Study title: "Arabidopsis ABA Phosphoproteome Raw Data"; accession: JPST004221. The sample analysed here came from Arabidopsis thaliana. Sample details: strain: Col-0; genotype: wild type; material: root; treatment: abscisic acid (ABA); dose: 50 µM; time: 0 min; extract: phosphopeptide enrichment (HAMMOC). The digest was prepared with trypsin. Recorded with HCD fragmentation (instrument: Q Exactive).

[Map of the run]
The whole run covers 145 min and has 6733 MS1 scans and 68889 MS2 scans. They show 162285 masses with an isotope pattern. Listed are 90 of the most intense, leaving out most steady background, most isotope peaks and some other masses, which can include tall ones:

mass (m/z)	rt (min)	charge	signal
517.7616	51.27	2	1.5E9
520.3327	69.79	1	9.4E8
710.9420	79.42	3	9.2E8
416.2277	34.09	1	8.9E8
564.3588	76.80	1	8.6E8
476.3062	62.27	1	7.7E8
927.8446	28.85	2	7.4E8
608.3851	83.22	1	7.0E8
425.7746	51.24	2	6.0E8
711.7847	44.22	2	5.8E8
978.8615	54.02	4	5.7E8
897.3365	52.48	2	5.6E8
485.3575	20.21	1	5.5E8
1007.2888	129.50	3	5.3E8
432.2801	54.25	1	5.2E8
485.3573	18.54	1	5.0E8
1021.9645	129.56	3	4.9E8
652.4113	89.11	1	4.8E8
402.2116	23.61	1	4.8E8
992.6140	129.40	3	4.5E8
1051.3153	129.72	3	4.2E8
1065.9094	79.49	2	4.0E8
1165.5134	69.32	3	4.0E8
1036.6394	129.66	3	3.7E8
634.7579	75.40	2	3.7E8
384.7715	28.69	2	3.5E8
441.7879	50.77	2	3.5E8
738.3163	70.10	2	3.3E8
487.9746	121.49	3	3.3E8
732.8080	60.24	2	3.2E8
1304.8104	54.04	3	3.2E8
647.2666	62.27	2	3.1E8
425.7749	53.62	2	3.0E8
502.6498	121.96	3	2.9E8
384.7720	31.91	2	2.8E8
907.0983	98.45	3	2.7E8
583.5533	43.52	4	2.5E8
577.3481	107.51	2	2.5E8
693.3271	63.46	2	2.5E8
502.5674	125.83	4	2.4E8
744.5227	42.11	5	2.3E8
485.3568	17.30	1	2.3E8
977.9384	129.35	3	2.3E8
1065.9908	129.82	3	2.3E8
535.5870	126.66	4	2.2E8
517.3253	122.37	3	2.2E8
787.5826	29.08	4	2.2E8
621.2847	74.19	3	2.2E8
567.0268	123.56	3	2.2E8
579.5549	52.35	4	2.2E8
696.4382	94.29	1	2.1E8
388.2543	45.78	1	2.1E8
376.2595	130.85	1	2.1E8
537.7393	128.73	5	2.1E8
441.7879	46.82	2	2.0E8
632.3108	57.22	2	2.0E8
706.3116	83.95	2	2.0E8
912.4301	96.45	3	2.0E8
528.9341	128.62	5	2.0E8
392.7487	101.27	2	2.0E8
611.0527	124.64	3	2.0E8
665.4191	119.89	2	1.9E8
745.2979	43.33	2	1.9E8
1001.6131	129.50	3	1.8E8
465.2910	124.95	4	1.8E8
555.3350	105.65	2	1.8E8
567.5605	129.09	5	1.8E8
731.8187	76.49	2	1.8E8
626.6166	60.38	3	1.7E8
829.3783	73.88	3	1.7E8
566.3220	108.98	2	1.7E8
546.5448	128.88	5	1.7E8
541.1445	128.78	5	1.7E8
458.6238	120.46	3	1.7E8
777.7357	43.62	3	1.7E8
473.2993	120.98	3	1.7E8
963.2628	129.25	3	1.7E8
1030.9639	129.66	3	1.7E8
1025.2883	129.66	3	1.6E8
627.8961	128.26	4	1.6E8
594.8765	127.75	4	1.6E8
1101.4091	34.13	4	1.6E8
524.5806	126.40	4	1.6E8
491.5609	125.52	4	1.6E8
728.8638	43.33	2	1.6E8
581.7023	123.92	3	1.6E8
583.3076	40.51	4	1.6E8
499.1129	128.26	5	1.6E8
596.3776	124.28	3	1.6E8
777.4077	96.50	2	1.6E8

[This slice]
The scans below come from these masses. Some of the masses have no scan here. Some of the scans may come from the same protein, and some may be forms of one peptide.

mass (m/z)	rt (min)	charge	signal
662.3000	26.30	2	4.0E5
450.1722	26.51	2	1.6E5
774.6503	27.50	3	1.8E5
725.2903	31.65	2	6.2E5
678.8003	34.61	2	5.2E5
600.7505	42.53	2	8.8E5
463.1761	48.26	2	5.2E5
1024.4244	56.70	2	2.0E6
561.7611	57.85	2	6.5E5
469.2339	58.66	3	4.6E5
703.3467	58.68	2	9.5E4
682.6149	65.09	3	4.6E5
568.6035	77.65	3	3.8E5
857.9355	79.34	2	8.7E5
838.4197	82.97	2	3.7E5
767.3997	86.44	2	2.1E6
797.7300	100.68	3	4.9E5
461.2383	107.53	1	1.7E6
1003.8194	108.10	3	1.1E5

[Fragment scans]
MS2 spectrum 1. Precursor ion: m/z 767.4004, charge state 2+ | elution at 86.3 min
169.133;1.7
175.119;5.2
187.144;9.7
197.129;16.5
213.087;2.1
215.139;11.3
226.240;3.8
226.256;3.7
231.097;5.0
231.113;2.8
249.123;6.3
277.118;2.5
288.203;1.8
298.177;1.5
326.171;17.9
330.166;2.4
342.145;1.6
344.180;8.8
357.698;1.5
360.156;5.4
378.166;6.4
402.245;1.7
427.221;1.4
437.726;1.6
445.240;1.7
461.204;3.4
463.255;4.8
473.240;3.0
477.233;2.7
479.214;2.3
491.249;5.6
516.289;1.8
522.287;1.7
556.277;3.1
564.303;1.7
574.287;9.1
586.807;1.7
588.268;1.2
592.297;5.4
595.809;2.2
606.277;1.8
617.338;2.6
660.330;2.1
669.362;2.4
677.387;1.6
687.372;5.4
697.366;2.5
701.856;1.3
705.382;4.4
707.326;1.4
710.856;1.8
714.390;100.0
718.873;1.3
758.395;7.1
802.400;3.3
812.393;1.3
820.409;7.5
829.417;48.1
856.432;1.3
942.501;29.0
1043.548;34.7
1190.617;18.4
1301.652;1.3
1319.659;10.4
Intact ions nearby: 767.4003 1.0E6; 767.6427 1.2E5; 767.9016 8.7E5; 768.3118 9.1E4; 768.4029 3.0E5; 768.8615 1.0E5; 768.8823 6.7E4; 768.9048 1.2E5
Possible sequences:
  LTEFTLDPTNNLR (prob. 99%)
Protein: NDR1/HIN1-like protein 3 (NHL3, Q9FNH6)
Peaks accounted for: 175.119 = y1; 288.203 = y2; 402.245 = y3; 516.289 = y4; 617.338 = y5; 714.390 = y6; 357.698 = y6²⁺; 829.417 = y7; 942.501 = y8; 1043.548 = y9; 1190.617 = y10; 595.809 = y10²⁺; 1319.659 = y11; 660.330 = y11²⁺; 710.856 = y12²⁺; 215.139 = b2; 344.180 = b3; 491.249 = b4; 592.297 = b5; 705.382 = b6; 820.409 = b7; 697.366 = y6-NH3; 812.393 = y7-NH3; 586.807 = y10-H2O²⁺; 1301.652 = y11-H2O; 701.856 = y12-H2O²⁺; 197.129 = b2-H2O; 326.171 = b3-H2O; 473.240 = b4-H2O; 574.287 = b5-H2O; 687.372 = b6-H2O; 802.400 = b7-H2O; 187.144 = a2; 463.255 = a4; 564.303 = a5; 677.387 = a6; 758.395 = precursor-H2O²⁺; 213.087 = DP internal; 231.097 = TE internal; 231.113 = FT-H2O internal; 249.123 = FT internal; 277.118 = EF internal; 330.166 = TLD internal; 360.156 = TEF-H2O internal; 378.166 = TEF internal; 427.221 = TLDP internal; 477.233 = FTLD internal; 479.214 = TEFT internal

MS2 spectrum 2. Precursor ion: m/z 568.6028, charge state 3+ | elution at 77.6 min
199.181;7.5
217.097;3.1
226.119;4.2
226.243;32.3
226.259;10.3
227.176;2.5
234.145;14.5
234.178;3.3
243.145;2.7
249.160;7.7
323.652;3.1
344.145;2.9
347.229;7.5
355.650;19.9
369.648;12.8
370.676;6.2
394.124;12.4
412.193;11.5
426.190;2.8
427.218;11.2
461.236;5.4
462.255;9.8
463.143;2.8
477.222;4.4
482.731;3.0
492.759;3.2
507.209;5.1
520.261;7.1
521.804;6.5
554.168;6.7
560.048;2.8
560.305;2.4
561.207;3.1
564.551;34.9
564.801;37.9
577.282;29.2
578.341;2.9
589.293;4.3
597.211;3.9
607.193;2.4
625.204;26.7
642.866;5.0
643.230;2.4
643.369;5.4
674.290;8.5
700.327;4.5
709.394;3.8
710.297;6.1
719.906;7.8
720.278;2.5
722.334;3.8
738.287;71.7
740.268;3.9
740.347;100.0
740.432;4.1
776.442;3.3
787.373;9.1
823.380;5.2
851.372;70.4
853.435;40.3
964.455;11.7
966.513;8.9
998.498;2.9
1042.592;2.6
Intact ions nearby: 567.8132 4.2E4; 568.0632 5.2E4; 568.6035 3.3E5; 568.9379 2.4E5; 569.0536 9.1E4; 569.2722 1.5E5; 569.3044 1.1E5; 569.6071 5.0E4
Possible sequences: no confident match

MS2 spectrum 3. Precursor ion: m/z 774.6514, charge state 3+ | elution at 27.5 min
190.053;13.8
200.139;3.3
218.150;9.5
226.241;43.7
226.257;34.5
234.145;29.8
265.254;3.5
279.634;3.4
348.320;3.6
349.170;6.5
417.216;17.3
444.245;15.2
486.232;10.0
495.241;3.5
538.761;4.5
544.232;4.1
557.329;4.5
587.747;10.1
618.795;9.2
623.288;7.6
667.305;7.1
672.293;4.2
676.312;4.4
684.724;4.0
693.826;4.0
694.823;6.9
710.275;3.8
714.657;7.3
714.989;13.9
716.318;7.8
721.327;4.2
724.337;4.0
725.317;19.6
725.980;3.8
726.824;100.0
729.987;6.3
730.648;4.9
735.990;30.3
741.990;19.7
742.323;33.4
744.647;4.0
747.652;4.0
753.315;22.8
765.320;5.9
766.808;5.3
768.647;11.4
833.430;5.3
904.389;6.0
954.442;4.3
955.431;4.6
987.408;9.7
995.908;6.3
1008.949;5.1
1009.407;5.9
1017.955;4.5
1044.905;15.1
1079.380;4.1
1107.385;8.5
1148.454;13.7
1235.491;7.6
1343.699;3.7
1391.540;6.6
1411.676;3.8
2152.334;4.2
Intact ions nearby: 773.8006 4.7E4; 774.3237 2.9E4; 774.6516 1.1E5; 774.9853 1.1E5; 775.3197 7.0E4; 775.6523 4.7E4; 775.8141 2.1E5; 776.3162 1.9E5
Possible sequences:
  [Acetyl]-M[Oxidation]QSVREDEDSSS[Phospho]PIHHDSK (prob. 75%)
  [Acetyl]-M[Oxidation]QSVREDEDSS[Phospho]SPIHHDSK (prob. 25%)
Localization is not certain.
Protein: MAK10 homologue (C24_LOCUS7557, A0A5S9WXP3)
Peaks accounted for (best match): 234.145 = y2; 349.170 = y3; 486.232 = y4; 623.288 = y5; 833.430 = y7; 417.216 = y7²⁺; 544.232 = y9²⁺; 587.747 = y10²⁺; 190.053 = b1; 904.389 = b7; 1148.454 = b9; 1235.491 = b10; 1044.905 = b17²⁺; 495.241 = y9-H3PO4²⁺; 538.761 = y10-H3PO4²⁺; 1017.955 = y18-H3PO4²⁺; 1391.540 = b12-H3PO4; 995.908 = b17-H3PO4²⁺; 741.990 = precursor-H3PO4³⁺; 753.315 = precursor-CH4SO³⁺; 768.647 = precursor-H2O³⁺; 742.323 = precursor-H3PO4³⁺+i

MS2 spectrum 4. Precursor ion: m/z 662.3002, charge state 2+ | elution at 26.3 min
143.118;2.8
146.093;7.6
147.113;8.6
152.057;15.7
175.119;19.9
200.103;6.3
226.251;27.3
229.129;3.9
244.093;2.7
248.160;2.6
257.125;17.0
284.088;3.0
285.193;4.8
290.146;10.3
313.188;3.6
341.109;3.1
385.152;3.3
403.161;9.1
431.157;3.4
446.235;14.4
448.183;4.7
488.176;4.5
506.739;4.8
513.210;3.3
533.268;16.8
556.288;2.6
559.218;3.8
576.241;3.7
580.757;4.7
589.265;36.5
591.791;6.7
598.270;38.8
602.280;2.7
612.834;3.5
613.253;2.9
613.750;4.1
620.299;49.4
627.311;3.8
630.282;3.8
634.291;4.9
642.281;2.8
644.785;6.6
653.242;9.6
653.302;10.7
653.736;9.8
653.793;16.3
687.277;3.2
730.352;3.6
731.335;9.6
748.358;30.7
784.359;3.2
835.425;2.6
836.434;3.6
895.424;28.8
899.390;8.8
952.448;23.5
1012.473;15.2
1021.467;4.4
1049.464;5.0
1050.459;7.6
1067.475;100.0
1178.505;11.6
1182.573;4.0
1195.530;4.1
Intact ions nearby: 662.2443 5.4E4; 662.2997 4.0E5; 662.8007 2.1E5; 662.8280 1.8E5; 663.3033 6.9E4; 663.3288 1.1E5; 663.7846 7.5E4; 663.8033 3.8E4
Possible sequences:
  GAQN[Deamidated]GFQSSGVDR (prob. 99%)
Protein: Protein transport protein SEC23 F (SEC23F, Q8VXX0)
Peaks accounted for: 175.119 = y1; 290.146 = y2; 446.235 = y4; 533.268 = y5; 620.299 = y6; 748.358 = y7; 895.424 = y8; 952.448 = y9; 1067.475 = y10; 1195.530 = y11; 598.270 = y11²⁺; 257.125 = b3; 576.241 = b6; 730.352 = y7-H2O; 731.335 = y7-NH3; 1049.464 = y10-H2O; 1178.505 = y11-NH3; 589.265 = y11-H2O²⁺; 559.218 = b6-NH3; 687.277 = b7-NH3; 229.129 = a3; 200.103 = AQ internal; 244.093 = QN[Deamidated] internal; 448.183 = QN[Deamidated]GF internal

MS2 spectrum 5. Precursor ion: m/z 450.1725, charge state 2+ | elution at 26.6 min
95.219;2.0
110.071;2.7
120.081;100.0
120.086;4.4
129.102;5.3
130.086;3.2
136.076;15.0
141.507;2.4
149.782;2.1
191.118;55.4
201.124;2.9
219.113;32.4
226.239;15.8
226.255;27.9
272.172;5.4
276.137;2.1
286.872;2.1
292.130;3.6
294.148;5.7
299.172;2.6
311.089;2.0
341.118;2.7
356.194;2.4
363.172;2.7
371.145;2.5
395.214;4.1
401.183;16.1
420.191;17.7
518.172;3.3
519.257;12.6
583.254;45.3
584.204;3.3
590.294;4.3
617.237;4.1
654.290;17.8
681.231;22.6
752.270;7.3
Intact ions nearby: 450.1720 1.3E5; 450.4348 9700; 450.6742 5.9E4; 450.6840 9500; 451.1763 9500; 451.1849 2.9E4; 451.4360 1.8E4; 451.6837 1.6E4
Possible sequences:
  FAYGS[Phospho]M[Oxidation]K (prob. 95%)
Protein: Vta1/callose synthase N-terminal domain-containing protein (AXX17_At3g15410, A0A178V9Q4)
Peaks accounted for: 294.148 = y2; 518.172 = y4; 681.231 = y5; 341.118 = y5²⁺; 752.270 = y6; 219.113 = b2; 129.102 = y1-H2O; 130.086 = y1-NH3; 276.137 = y2-H2O; 363.172 = y3-H3PO4; 420.191 = y4-H3PO4; 583.254 = y5-H3PO4; 617.237 = y5-CH4SO; 292.130 = y5-H3PO4²⁺; 654.290 = y6-H3PO4; 191.118 = a2; 401.183 = precursor-H3PO4²⁺; 120.081 = immonium F; 136.076 = immonium Y

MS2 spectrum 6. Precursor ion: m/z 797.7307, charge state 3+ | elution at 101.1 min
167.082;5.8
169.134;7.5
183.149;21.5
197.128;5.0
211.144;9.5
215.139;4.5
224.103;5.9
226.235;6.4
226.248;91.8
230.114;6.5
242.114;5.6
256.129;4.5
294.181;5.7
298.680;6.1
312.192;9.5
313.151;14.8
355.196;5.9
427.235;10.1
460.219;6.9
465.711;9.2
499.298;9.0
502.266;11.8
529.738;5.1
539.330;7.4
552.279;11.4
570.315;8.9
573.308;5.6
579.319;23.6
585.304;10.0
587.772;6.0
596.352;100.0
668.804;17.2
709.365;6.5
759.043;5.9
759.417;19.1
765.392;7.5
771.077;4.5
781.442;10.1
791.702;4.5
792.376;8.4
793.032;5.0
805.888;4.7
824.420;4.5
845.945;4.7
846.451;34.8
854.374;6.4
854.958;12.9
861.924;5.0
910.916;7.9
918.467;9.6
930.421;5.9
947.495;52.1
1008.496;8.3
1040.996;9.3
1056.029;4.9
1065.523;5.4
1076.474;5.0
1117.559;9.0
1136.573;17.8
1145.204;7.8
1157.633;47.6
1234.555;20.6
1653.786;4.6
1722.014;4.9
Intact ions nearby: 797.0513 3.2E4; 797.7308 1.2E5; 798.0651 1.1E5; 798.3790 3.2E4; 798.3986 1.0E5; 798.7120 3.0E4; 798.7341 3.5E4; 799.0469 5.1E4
Possible sequences:
  SAPVFT[Phospho]PPQTQPLTSYPPNLR (prob. 95%)
Protein: TOM1-like protein 9 (TOL9, Q8L860)
Peaks accounted for: 499.298 = y4; 596.352 = y5; 298.680 = y5²⁺; 759.417 = y6; 846.451 = y7; 947.495 = y8; 1157.633 = y10; 579.319 = y10²⁺; 854.958 = y15²⁺; 256.129 = b3; 355.196 = b4; 502.266 = b5; 1234.555 = b11; 570.315 = y10-H2O²⁺; 845.945 = y15-H2O²⁺; 585.304 = b6-H3PO4; 1136.573 = b11-H3PO4; 169.134 = PV-CO internal; 183.149 = PL-CO internal; 197.128 = PV internal; 211.144 = PL internal; 215.139 = LT internal; 230.114 = QT internal; 294.181 = PLT-H2O internal; 312.192 = PLT internal; 552.279 = PPQTQ internal

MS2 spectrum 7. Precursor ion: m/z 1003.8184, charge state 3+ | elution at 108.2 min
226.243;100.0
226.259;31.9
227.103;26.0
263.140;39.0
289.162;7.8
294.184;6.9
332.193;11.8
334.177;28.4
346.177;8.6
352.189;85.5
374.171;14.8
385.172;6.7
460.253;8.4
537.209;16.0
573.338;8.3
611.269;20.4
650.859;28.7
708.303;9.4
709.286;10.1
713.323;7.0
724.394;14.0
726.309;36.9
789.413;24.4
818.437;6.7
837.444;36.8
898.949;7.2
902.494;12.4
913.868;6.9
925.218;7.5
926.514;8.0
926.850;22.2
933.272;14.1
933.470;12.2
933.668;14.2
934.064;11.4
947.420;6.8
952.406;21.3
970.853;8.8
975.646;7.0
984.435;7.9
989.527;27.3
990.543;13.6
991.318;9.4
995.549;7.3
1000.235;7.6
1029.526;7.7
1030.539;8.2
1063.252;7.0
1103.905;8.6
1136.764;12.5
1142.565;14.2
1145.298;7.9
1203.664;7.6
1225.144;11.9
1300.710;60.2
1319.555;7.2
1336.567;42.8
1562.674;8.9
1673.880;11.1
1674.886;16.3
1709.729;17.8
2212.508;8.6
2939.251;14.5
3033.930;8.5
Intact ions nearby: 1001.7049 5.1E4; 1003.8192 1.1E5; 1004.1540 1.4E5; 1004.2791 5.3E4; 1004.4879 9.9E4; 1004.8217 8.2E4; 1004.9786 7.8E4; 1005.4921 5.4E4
Possible sequences:
  N[Deamidated]AGPGNDVPEPSAEPEFPTLSLSEIQNAK (prob. 55%)
  NAGPGN[Deamidated]DVPEPSAEPEFPTLSLSEIQNAK (prob. 35%)
  something else (prob. 10%)
Localization is not certain.
Protein: TOM1-like protein 9 (TOL9, Q8L860)
Peaks accounted for (best match): 332.193 = y3; 460.253 = y4; 573.338 = y5; 789.413 = y7; 902.494 = y8; 989.527 = y9; 1203.664 = y11; 1300.710 = y12; 650.859 = y12²⁺; 724.394 = y13²⁺; 1673.880 = y15; 837.444 = y15²⁺; 1029.526 = y19²⁺; 1142.565 = y21²⁺; 726.309 = b8; 952.406 = b10; 1336.567 = b14; 1562.674 = b16; 1709.729 = b17; 708.303 = b8-H2O; 709.286 = b8-NH3; 1319.555 = b14-NH3; 346.177 = FPT internal; 374.171 = PEF internal; 385.172 = EPSA internal; 611.269 = PEPSAE internal; 1674.886 = y15+i

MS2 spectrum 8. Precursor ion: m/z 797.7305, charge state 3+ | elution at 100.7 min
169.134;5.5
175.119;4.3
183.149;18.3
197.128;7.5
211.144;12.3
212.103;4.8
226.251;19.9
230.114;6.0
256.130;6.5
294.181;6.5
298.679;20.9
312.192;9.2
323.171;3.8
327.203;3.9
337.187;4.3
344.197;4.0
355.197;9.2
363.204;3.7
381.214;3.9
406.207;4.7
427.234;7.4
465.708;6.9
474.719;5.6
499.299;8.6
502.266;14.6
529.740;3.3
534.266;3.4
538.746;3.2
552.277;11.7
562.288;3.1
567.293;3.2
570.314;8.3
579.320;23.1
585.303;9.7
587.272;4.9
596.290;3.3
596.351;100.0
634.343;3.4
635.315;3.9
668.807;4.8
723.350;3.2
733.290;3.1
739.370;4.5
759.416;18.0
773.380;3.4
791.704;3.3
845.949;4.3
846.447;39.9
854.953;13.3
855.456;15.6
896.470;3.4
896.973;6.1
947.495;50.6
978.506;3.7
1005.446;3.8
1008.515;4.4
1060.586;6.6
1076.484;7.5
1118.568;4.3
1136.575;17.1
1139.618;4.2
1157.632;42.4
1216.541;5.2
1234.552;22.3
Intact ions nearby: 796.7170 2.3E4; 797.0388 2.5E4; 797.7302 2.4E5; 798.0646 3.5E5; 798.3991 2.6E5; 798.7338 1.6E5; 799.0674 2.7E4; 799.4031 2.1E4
Same precursor as scan 6 and at about the same time. The peaks in common include scan 6's y5, y5²⁺, y6, y7, y8, y10, y10²⁺ and y15²⁺.
Possible sequences:
  SAPVFT[Phospho]PPQTQPLTSYPPNLR (prob. 98%)
Protein: TOM1-like protein 9 (TOL9, Q8L860)
Peaks accounted for: 175.119 = y1; 499.299 = y4; 596.351 = y5; 298.679 = y5²⁺; 759.416 = y6; 846.447 = y7; 947.495 = y8; 1060.586 = y9; 1157.632 = y10; 579.320 = y10²⁺; 854.953 = y15²⁺; 256.130 = b3; 355.197 = b4; 502.266 = b5; 1005.446 = b9; 1234.552 = b11; 1139.618 = y10-H2O; 570.314 = y10-H2O²⁺; 634.343 = y11-H2O²⁺; 845.949 = y15-H2O²⁺; 896.470 = y16-H3PO4²⁺; 337.187 = b4-H2O; 585.303 = b6-H3PO4; 1008.515 = b10-H3PO4; 1136.575 = b11-H3PO4; 1216.541 = b11-H2O; 327.203 = a4; 169.134 = PV-CO internal; 183.149 = PL-CO internal; 197.128 = PV internal; 211.144 = PL internal; 212.103 = PN internal; 230.114 = QT internal; 294.181 = PLT-H2O internal; 312.192 = PLT internal; 323.171 = PPQ internal; 344.197 = PVF internal; 552.277 = PPQTQ internal; 562.288 = PLTSY internal; 855.456 = y15²⁺+i; 896.973 = y16-H3PO4²⁺+i

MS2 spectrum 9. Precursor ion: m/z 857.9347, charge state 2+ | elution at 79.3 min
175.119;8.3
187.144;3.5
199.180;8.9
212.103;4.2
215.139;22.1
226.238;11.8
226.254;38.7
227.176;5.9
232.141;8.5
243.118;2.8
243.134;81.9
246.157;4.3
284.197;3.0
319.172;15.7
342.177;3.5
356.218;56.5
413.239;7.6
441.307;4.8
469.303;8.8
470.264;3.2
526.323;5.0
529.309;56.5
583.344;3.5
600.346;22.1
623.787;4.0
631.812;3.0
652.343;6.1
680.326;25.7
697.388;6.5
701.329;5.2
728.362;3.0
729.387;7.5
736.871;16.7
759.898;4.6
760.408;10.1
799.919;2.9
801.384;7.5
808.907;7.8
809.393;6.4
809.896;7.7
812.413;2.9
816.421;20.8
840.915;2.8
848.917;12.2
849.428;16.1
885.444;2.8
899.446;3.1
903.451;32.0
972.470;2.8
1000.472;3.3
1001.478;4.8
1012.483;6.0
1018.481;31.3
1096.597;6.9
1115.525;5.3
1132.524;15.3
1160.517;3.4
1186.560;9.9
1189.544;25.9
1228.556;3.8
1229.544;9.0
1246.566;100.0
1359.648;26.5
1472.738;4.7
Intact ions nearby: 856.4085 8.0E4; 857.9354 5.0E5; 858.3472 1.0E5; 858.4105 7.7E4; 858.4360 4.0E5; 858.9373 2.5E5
Possible sequences:
  LEILGGNN[Deamidated]SSEAPLSGR (prob. 99%)
Protein: THO complex subunit 4D (ALY4, Q6NQ72)
Peaks accounted for: 175.119 = y1; 232.141 = y2; 319.172 = y3; 529.309 = y5; 600.346 = y6; 729.387 = y7; 816.421 = y8; 903.451 = y9; 1018.481 = y10; 1132.524 = y11; 1189.544 = y12; 1246.566 = y13; 623.787 = y13²⁺; 1359.648 = y14; 680.326 = y14²⁺; 1472.738 = y15; 736.871 = y15²⁺; 801.384 = y16²⁺; 243.134 = b2; 356.218 = b3; 469.303 = b4; 526.323 = b5; 583.344 = b6; 697.388 = b7; 812.413 = b8; 899.446 = b9; 1115.525 = b11; 1186.560 = b12; 885.444 = y9-H2O; 1000.472 = y10-H2O; 1228.556 = y13-H2O; 1229.544 = y13-NH3; 728.362 = y15-NH3²⁺; 215.139 = a2; 441.307 = a4; 849.428 = precursor-NH3²⁺; 199.180 = IL-CO internal; 227.176 = IL internal; 284.197 = ILG internal; 342.177 = LGGN internal; 413.239 = EILG internal

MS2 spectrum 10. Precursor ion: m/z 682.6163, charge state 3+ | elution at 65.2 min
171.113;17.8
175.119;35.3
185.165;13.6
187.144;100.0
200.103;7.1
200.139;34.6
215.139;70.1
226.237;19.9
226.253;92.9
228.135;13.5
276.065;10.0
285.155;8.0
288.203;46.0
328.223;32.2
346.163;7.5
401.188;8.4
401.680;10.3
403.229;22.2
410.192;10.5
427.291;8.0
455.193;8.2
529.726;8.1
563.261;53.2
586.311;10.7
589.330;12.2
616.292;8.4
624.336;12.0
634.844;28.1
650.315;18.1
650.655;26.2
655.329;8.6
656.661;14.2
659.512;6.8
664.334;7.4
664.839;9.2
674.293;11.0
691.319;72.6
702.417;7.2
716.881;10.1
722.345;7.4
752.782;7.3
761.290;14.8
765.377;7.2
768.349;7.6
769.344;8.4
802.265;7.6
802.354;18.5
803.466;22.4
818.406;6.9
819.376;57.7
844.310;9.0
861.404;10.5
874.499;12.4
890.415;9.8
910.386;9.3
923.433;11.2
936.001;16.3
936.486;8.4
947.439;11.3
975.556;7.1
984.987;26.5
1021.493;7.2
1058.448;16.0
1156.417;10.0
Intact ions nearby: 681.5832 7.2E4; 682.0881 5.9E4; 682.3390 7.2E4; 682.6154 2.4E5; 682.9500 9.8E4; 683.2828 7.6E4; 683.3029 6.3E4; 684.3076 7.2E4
Possible sequences:
  TILVC[Carbamidomethyl]DS[Phospho]DDGAQQC[Carbamidomethyl]DIR (prob. 99%)
Protein: Bromo domain-containing protein (C24_LOCUS25021, A0A5S9YCR6)
Peaks accounted for: 175.119 = y1; 288.203 = y2; 403.229 = y3; 563.261 = y4; 691.319 = y5; 346.163 = y5²⁺; 819.376 = y6; 410.192 = y6²⁺; 890.415 = y7; 947.439 = y8; 215.139 = b2; 328.223 = b3; 427.291 = b4; 1156.417 = b10; 674.293 = y5-NH3; 802.354 = y6-NH3; 401.188 = y6-H2O²⁺; 401.680 = y6-NH3²⁺; 761.290 = y13-H3PO4²⁺; 1058.448 = b10-H3PO4; 187.144 = a2; 200.103 = AQ internal; 276.065 = C[Carbamidomethyl]D internal

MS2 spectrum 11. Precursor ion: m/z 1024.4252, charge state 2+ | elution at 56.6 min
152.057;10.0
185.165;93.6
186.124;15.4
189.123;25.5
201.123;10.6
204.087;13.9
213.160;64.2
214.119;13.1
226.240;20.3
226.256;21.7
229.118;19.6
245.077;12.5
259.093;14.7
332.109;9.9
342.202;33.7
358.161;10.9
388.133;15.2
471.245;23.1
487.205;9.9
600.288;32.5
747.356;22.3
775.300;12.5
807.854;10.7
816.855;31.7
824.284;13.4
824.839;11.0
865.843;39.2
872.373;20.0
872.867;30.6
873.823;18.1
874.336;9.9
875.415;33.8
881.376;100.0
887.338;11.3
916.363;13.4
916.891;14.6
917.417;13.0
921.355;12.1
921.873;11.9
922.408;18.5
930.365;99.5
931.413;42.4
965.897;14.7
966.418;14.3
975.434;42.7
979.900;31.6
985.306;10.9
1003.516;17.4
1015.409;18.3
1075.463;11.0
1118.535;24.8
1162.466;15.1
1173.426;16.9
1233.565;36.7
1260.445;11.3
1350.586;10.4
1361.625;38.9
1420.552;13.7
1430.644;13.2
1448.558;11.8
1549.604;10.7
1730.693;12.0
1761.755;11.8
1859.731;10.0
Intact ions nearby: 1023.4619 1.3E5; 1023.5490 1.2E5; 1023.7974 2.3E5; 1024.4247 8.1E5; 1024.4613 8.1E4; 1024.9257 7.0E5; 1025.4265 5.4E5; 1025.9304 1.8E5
Possible sequences:
  IVEEEFQKDDQSS[Phospho]DEVA (prob. 70%)
  IVEEEFQKDDQS[Phospho]SDEVA (prob. 25%)
Localization is not certain.
Protein: Translation initiation factor eIF2 assembly protein (AXX17_At4g04680, A0A178UVD7)
Peaks accounted for (best match): 189.123 = y2; 1173.426 = y10; 1448.558 = y12; 213.160 = b2; 342.202 = b3; 471.245 = b4; 600.288 = b5; 747.356 = b6; 875.415 = b7; 1003.516 = b8; 1118.535 = b9; 1233.565 = b10; 1361.625 = b11; 1730.693 = b14; 865.843 = b14²⁺; 1859.731 = b15; 930.365 = b15²⁺; 979.900 = b16²⁺; 1075.463 = y10-H3PO4; 1350.586 = y12-H3PO4; 1430.644 = b12-H2O; 816.855 = b14-H3PO4²⁺; 1761.755 = b15-H3PO4; 881.376 = b15-H3PO4²⁺; 921.355 = b15-H2O²⁺; 185.165 = a2; 975.434 = precursor-H3PO4²⁺; 1015.409 = precursor-H2O²⁺; 201.123 = VE-CO internal; 229.118 = VE internal; 245.077 = DE internal; 259.093 = EE internal; 358.161 = VEE internal; 388.133 = EEE internal; 487.205 = VEEE internal

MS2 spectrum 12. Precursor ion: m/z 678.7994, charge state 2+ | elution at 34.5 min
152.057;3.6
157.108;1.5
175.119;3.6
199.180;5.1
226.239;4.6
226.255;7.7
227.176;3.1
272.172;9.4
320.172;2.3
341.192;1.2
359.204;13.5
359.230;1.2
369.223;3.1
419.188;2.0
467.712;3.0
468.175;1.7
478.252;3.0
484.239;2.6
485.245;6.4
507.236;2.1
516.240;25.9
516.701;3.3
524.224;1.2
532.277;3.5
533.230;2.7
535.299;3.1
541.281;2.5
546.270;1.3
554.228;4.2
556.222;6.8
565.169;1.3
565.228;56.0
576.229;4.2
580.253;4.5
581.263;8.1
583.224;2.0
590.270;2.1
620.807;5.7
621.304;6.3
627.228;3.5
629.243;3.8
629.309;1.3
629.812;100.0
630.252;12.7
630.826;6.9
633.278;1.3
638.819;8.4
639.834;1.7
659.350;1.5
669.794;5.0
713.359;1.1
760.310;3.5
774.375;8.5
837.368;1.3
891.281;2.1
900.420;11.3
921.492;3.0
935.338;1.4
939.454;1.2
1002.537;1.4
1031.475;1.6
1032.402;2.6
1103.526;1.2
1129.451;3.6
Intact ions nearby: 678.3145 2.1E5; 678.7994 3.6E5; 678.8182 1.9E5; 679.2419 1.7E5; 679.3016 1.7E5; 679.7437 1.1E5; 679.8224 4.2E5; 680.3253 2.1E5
Possible sequences:
  RYPELDGS[Phospho]PSR (prob. 99%)
Protein: Bromo domain-containing protein (C24_LOCUS25021, A0A5S9YCR6)
Peaks accounted for: 175.119 = y1; 359.204 = y3; 583.224 = y5; 320.172 = b2; 546.270 = b4; 659.350 = b5; 774.375 = b6; 157.108 = y1-H2O; 341.192 = y3-H2O; 485.245 = y5-H3PO4; 713.359 = y7-H3PO4; 939.454 = y9-H3PO4; 900.420 = b8-H3PO4; 629.812 = precursor-H3PO4²⁺; 669.794 = precursor-H2O²⁺

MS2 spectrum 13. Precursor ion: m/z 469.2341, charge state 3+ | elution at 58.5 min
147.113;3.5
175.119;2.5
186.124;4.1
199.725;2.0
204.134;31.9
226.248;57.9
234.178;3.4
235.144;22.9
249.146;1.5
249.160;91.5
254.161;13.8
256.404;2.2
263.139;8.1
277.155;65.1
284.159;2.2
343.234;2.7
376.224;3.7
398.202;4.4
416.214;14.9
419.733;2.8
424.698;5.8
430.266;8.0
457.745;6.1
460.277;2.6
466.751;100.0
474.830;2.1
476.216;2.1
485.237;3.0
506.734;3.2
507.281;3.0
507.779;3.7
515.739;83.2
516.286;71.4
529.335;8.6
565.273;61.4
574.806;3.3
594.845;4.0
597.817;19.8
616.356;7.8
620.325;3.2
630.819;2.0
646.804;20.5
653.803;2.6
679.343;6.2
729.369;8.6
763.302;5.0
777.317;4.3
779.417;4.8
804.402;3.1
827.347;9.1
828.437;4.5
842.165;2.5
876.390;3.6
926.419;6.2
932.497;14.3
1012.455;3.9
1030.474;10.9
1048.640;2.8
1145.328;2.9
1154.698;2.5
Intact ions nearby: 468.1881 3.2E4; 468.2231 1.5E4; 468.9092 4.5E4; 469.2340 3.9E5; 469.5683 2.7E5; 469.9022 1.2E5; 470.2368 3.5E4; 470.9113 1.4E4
Possible sequences:
  IYVPRPPS[Phospho]PDGK (prob. 99%)
Protein: Bromo domain-containing protein (C24_LOCUS25021, A0A5S9YCR6)
Peaks accounted for: 147.113 = y1; 204.134 = y2; 416.214 = y4; 777.317 = y7; 1030.474 = y9; 515.739 = y9²⁺; 565.273 = y10²⁺; 646.804 = y11²⁺; 277.155 = b2; 376.224 = b3; 186.124 = y2-H2O; 398.202 = y4-H2O; 485.237 = y5-H3PO4; 679.343 = y7-H3PO4; 932.497 = y9-H3PO4; 1012.455 = y9-H2O; 466.751 = y9-H3PO4²⁺; 506.734 = y9-H2O²⁺; 516.286 = y10-H3PO4²⁺; 597.817 = y11-H3PO4²⁺; 249.160 = a2; 235.144 = YV-CO internal; 254.161 = PR internal; 263.139 = YV internal

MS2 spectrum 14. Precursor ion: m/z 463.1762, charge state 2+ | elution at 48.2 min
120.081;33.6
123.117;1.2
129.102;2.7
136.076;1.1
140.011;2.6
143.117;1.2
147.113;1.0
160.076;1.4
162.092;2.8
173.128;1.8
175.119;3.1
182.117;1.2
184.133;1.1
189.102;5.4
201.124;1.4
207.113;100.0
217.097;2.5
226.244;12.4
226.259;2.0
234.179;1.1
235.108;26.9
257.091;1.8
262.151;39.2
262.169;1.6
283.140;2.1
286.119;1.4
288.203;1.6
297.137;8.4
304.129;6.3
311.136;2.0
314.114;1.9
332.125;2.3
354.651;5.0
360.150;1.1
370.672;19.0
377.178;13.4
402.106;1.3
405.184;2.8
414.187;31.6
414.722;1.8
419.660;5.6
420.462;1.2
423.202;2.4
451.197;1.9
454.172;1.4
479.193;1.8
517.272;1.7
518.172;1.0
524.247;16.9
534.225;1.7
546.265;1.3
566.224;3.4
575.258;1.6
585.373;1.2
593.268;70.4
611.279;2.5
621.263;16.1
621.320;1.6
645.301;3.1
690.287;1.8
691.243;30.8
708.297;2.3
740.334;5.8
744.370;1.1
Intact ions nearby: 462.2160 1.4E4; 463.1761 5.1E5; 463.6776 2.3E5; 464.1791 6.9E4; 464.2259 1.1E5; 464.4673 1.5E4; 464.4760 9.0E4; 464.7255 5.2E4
Possible sequences:
  SFS[Phospho]FDSR (prob. 98%)
Protein: Protein SCAR1 (SCAR1, Q6AWX6)
Peaks accounted for: 175.119 = y1; 262.151 = y2; 377.178 = y3; 524.247 = y4; 691.243 = y5; 419.660 = y6²⁺; 235.108 = b2; 402.106 = b3; 360.150 = y3-NH3; 593.268 = y5-H3PO4; 297.137 = y5-H3PO4²⁺; 740.334 = y6-H3PO4; 370.672 = y6-H3PO4²⁺; 217.097 = b2-H2O; 304.129 = b3-H3PO4; 451.197 = b4-H3PO4; 566.224 = b5-H3PO4; 207.113 = a2; 414.187 = precursor-H3PO4²⁺; 454.172 = precursor-H2O²⁺; 120.081 = immonium F

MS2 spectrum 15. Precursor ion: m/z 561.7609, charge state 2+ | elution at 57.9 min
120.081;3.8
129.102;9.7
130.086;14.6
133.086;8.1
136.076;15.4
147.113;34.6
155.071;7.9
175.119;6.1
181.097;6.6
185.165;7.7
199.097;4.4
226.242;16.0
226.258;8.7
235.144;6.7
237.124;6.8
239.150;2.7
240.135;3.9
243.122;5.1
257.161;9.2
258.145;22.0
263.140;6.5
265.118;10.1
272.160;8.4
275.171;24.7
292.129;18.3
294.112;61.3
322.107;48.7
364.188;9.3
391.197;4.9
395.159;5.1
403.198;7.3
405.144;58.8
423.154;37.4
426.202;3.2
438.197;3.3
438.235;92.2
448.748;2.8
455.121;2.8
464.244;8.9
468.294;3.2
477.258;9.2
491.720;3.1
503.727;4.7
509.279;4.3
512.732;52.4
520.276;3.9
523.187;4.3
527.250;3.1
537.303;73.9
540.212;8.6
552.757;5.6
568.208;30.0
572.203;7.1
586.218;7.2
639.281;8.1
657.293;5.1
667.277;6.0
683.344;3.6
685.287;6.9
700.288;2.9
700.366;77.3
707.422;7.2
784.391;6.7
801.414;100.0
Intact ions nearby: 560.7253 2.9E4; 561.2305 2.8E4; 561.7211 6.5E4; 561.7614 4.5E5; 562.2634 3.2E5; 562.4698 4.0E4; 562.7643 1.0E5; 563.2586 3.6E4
Possible sequences:
  C[Trioxidation]GLTYVYQK (prob. 80%)
  something else (prob. 20%)
Protein: Ubiquitin-ribosomal protein eS31x fusion protein (RPS27AC, P59233) (or a close relative), if the peptide is right
Peaks accounted for: 147.113 = y1; 275.171 = y2; 438.235 = y3; 537.303 = y4; 700.366 = y5; 801.414 = y6; 322.107 = b3; 423.154 = b4; 586.218 = b5; 685.287 = b6; 129.102 = y1-H2O; 130.086 = y1-NH3; 257.161 = y2-H2O; 258.145 = y2-NH3; 520.276 = y4-NH3; 683.344 = y5-NH3; 784.391 = y6-NH3; 448.748 = y7-H2O²⁺; 477.258 = y8-H2O²⁺; 405.144 = b4-H2O; 568.208 = b5-H2O; 667.277 = b6-H2O; 294.112 = a3; 395.159 = a4; 657.293 = a6; 552.757 = precursor-H2O²⁺; 235.144 = YV-CO internal; 237.124 = TY-CO internal; 263.140 = YV internal; 265.118 = TY internal; 272.160 = GLT internal; 292.129 = YQ internal; 364.188 = TYV internal; 391.197 = VYQ internal; 426.202 = YVY internal; 527.250 = TYVY internal; 136.076 = immonium Y

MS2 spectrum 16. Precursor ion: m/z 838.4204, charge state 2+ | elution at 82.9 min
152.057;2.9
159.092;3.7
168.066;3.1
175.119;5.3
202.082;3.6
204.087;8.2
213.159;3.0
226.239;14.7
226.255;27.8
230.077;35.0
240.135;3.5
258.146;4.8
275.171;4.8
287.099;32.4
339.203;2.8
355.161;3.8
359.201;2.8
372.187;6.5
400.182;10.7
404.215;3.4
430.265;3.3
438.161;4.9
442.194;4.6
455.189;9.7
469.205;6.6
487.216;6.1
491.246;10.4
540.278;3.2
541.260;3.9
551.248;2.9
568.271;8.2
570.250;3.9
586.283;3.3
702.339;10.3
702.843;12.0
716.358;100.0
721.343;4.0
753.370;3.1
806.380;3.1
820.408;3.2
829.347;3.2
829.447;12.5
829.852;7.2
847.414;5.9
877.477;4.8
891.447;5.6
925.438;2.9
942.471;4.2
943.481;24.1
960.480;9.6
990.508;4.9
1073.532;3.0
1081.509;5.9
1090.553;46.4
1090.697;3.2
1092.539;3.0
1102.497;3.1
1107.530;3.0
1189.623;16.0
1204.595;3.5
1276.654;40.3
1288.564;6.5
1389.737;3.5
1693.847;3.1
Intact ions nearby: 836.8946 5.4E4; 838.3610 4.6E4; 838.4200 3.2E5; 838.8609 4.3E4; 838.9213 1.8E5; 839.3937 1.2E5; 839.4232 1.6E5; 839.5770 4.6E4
Possible sequences:
  NDGLSVFNIPQSEQK (prob. 99%)
Protein: Pre-mRNA-processing factor 17 (Q9XIJ3)
Peaks accounted for: 275.171 = y2; 404.215 = y3; 491.246 = y4; 716.358 = y6; 829.447 = y7; 943.481 = y8; 1090.553 = y9; 1189.623 = y10; 1276.654 = y11; 1389.737 = y12; 230.077 = b2; 287.099 = b3; 400.182 = b4; 487.216 = b5; 586.283 = b6; 960.480 = b9; 258.146 = y2-NH3; 1073.532 = y9-NH3; 469.205 = b5-H2O; 568.271 = b6-H2O; 942.471 = b9-H2O; 202.082 = a2; 372.187 = a4; 339.203 = IPQ internal; 442.194 = PQSE internal; 570.250 = PQSEQ internal

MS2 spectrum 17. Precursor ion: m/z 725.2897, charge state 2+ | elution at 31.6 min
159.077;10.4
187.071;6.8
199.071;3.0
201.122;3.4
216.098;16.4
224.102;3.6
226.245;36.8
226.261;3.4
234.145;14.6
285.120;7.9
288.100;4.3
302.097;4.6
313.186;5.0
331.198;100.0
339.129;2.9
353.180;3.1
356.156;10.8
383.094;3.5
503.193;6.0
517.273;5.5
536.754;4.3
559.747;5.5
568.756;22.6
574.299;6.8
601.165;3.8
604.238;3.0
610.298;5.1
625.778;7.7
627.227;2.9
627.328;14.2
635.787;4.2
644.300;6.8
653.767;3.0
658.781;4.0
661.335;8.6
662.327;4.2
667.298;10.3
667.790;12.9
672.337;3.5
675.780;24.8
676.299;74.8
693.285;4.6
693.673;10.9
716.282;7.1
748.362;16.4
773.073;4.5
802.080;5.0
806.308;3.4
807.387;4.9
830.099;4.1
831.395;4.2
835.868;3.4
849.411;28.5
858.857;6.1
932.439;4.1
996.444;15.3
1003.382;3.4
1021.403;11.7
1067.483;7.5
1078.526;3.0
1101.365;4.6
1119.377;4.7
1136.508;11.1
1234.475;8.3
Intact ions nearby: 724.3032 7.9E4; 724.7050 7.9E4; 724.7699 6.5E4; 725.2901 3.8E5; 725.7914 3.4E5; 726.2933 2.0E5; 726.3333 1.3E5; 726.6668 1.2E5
Possible sequences:
  TNS[Phospho]AM[Oxidation]TSSGWPSK (prob. 99%)
Protein: Auxin response factor 6 (ARF6, Q9ZTX8)
Peaks accounted for: 234.145 = y2; 331.198 = y3; 517.273 = y4; 574.299 = y5; 661.335 = y6; 748.362 = y7; 849.411 = y8; 996.444 = y9; 1067.483 = y10; 1234.475 = y11; 216.098 = b2; 383.094 = b3; 601.165 = b5; 1119.377 = b10; 313.186 = y3-H2O; 644.300 = y6-NH3; 831.395 = y8-H2O; 1136.508 = y11-H3PO4; 568.756 = y11-H3PO4²⁺; 625.778 = y12-H3PO4²⁺; 199.071 = b2-NH3; 285.120 = b3-H3PO4; 356.156 = b4-H3PO4; 503.193 = b5-H3PO4; 604.238 = b6-H3PO4; 1021.403 = b10-H3PO4; 1101.365 = b10-H2O; 676.299 = precursor-H3PO4²⁺; 716.282 = precursor-H2O²⁺

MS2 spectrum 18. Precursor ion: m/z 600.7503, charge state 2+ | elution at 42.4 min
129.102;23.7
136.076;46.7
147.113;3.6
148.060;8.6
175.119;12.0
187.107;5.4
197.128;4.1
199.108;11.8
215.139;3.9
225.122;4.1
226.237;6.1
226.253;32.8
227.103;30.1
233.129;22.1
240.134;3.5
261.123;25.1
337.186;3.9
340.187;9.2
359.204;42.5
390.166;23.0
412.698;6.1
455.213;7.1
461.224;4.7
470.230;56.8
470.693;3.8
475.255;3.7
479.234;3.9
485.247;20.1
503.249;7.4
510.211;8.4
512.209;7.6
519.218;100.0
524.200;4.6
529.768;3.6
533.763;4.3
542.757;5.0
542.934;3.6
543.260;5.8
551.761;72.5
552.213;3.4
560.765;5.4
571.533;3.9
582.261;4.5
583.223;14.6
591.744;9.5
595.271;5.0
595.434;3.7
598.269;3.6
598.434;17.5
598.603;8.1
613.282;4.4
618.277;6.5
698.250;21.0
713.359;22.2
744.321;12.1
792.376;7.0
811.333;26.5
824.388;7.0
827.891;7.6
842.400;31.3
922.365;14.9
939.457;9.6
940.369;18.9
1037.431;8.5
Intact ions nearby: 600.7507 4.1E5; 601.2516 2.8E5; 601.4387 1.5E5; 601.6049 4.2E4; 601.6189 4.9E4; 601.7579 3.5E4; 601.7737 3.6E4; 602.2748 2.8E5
Relative to scan 12, the neutral mass is about 156.10 Da lighter. The peaks in common include that scan's y1, y3 and y5. Shifted by that mass: that scan's b4 to 390.166 (b3 here), b5 to 503.249 (b4 here), b6 to 618.277 (b5 here).
Possible sequences:
  YPELDGS[Phospho]PSR (prob. 98%)
Protein: Bromo domain-containing protein (C24_LOCUS25021, A0A5S9YCR6)
Peaks accounted for: 175.119 = y1; 359.204 = y3; 583.223 = y5; 698.250 = y6; 811.333 = y7; 940.369 = y8; 470.693 = y8²⁺; 1037.431 = y9; 519.218 = y9²⁺; 261.123 = b2; 390.166 = b3; 503.249 = b4; 618.277 = b5; 713.359 = y7-H3PO4; 842.400 = y8-H3PO4; 922.365 = y8-H2O; 939.457 = y9-H3PO4; 470.230 = y9-H3PO4²⁺; 510.211 = y9-H2O²⁺; 744.321 = b7-H3PO4; 233.129 = a2; 475.255 = a4; 551.761 = precursor-H3PO4²⁺; 591.744 = precursor-H2O²⁺; 199.108 = PE-CO internal; 227.103 = PE internal; 340.187 = PEL internal; 455.213 = PELD internal; 136.076 = immonium Y

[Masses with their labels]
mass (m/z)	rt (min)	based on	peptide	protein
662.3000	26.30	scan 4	GAQN[Deamidated]GFQSSGVDR	SEC23F
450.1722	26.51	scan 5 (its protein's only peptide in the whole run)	FAYGS[Phospho]M[Oxidation]K	Vta1/callose synthase N-terminal domain-containing protein (A0A178V9Q4) (rests on one peptide)
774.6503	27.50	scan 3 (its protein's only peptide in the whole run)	[Acetyl]-M[Oxidation]QSVREDEDSSS[Phospho]PIHHDSK (site uncertain)	MAK10 homologue (A0A5S9WXP3) (rests on one peptide)
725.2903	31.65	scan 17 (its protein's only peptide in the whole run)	TNS[Phospho]AM[Oxidation]TSSGWPSK	ARF6 (rests on one peptide)
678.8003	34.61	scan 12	RYPELDGS[Phospho]PSR	Bromo domain-containing protein (A0A5S9YCR6)
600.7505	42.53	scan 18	YPELDGS[Phospho]PSR	Bromo domain-containing protein (A0A5S9YCR6)
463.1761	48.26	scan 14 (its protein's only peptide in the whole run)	SFS[Phospho]FDSR	SCAR1 (rests on one peptide)
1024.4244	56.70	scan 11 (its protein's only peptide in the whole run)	IVEEEFQKDDQSS[Phospho]DEVA (site uncertain)	Translation initiation factor eIF2 assembly protein (A0A178UVD7) (rests on one peptide)
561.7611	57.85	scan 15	C[Trioxidation]GLTYVYQK (uncertain)	RPS27AC (or a close relative), if the peptide is right
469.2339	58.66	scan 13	IYVPRPPS[Phospho]PDGK	Bromo domain-containing protein (A0A5S9YCR6)
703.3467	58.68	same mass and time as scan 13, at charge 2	IYVPRPPS[Phospho]PDGK	Bromo domain-containing protein (A0A5S9YCR6)
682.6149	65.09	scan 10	TILVC[Carbamidomethyl]DS[Phospho]DDGAQQC[Carbamidomethyl]DIR	Bromo domain-containing protein (A0A5S9YCR6)
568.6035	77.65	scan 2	unknown	-
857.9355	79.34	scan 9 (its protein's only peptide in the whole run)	LEILGGNN[Deamidated]SSEAPLSGR	ALY4 (rests on one peptide)
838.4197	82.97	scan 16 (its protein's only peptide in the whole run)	NDGLSVFNIPQSEQK	Pre-mRNA-processing factor 17 (Q9XIJ3) (rests on one peptide)
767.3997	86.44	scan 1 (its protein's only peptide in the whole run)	LTEFTLDPTNNLR	NHL3 (rests on one peptide)
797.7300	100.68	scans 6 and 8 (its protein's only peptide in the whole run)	SAPVFT[Phospho]PPQTQPLTSYPPNLR	TOL9 (rests on one peptide)
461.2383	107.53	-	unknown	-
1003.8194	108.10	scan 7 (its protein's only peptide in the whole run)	N[Deamidated]AGPGNDVPEPSAEPEFPTLSLSEIQNAK (site uncertain)	TOL9 (rests on one peptide)

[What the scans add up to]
- Scans 6, 7 and 8: 2 peptides of TOM1-like protein 9 (TOL9, Q8L860). These scans cover residues 144-193 of its 675 residues.
- Scans 10, 12, 13 and 18: 4 peptides of Bromo domain-containing protein (C24_LOCUS25021, A0A5S9YCR6). These scans cover residues 405-416, 994-1010 and 1152-1162 of its 1712 residues.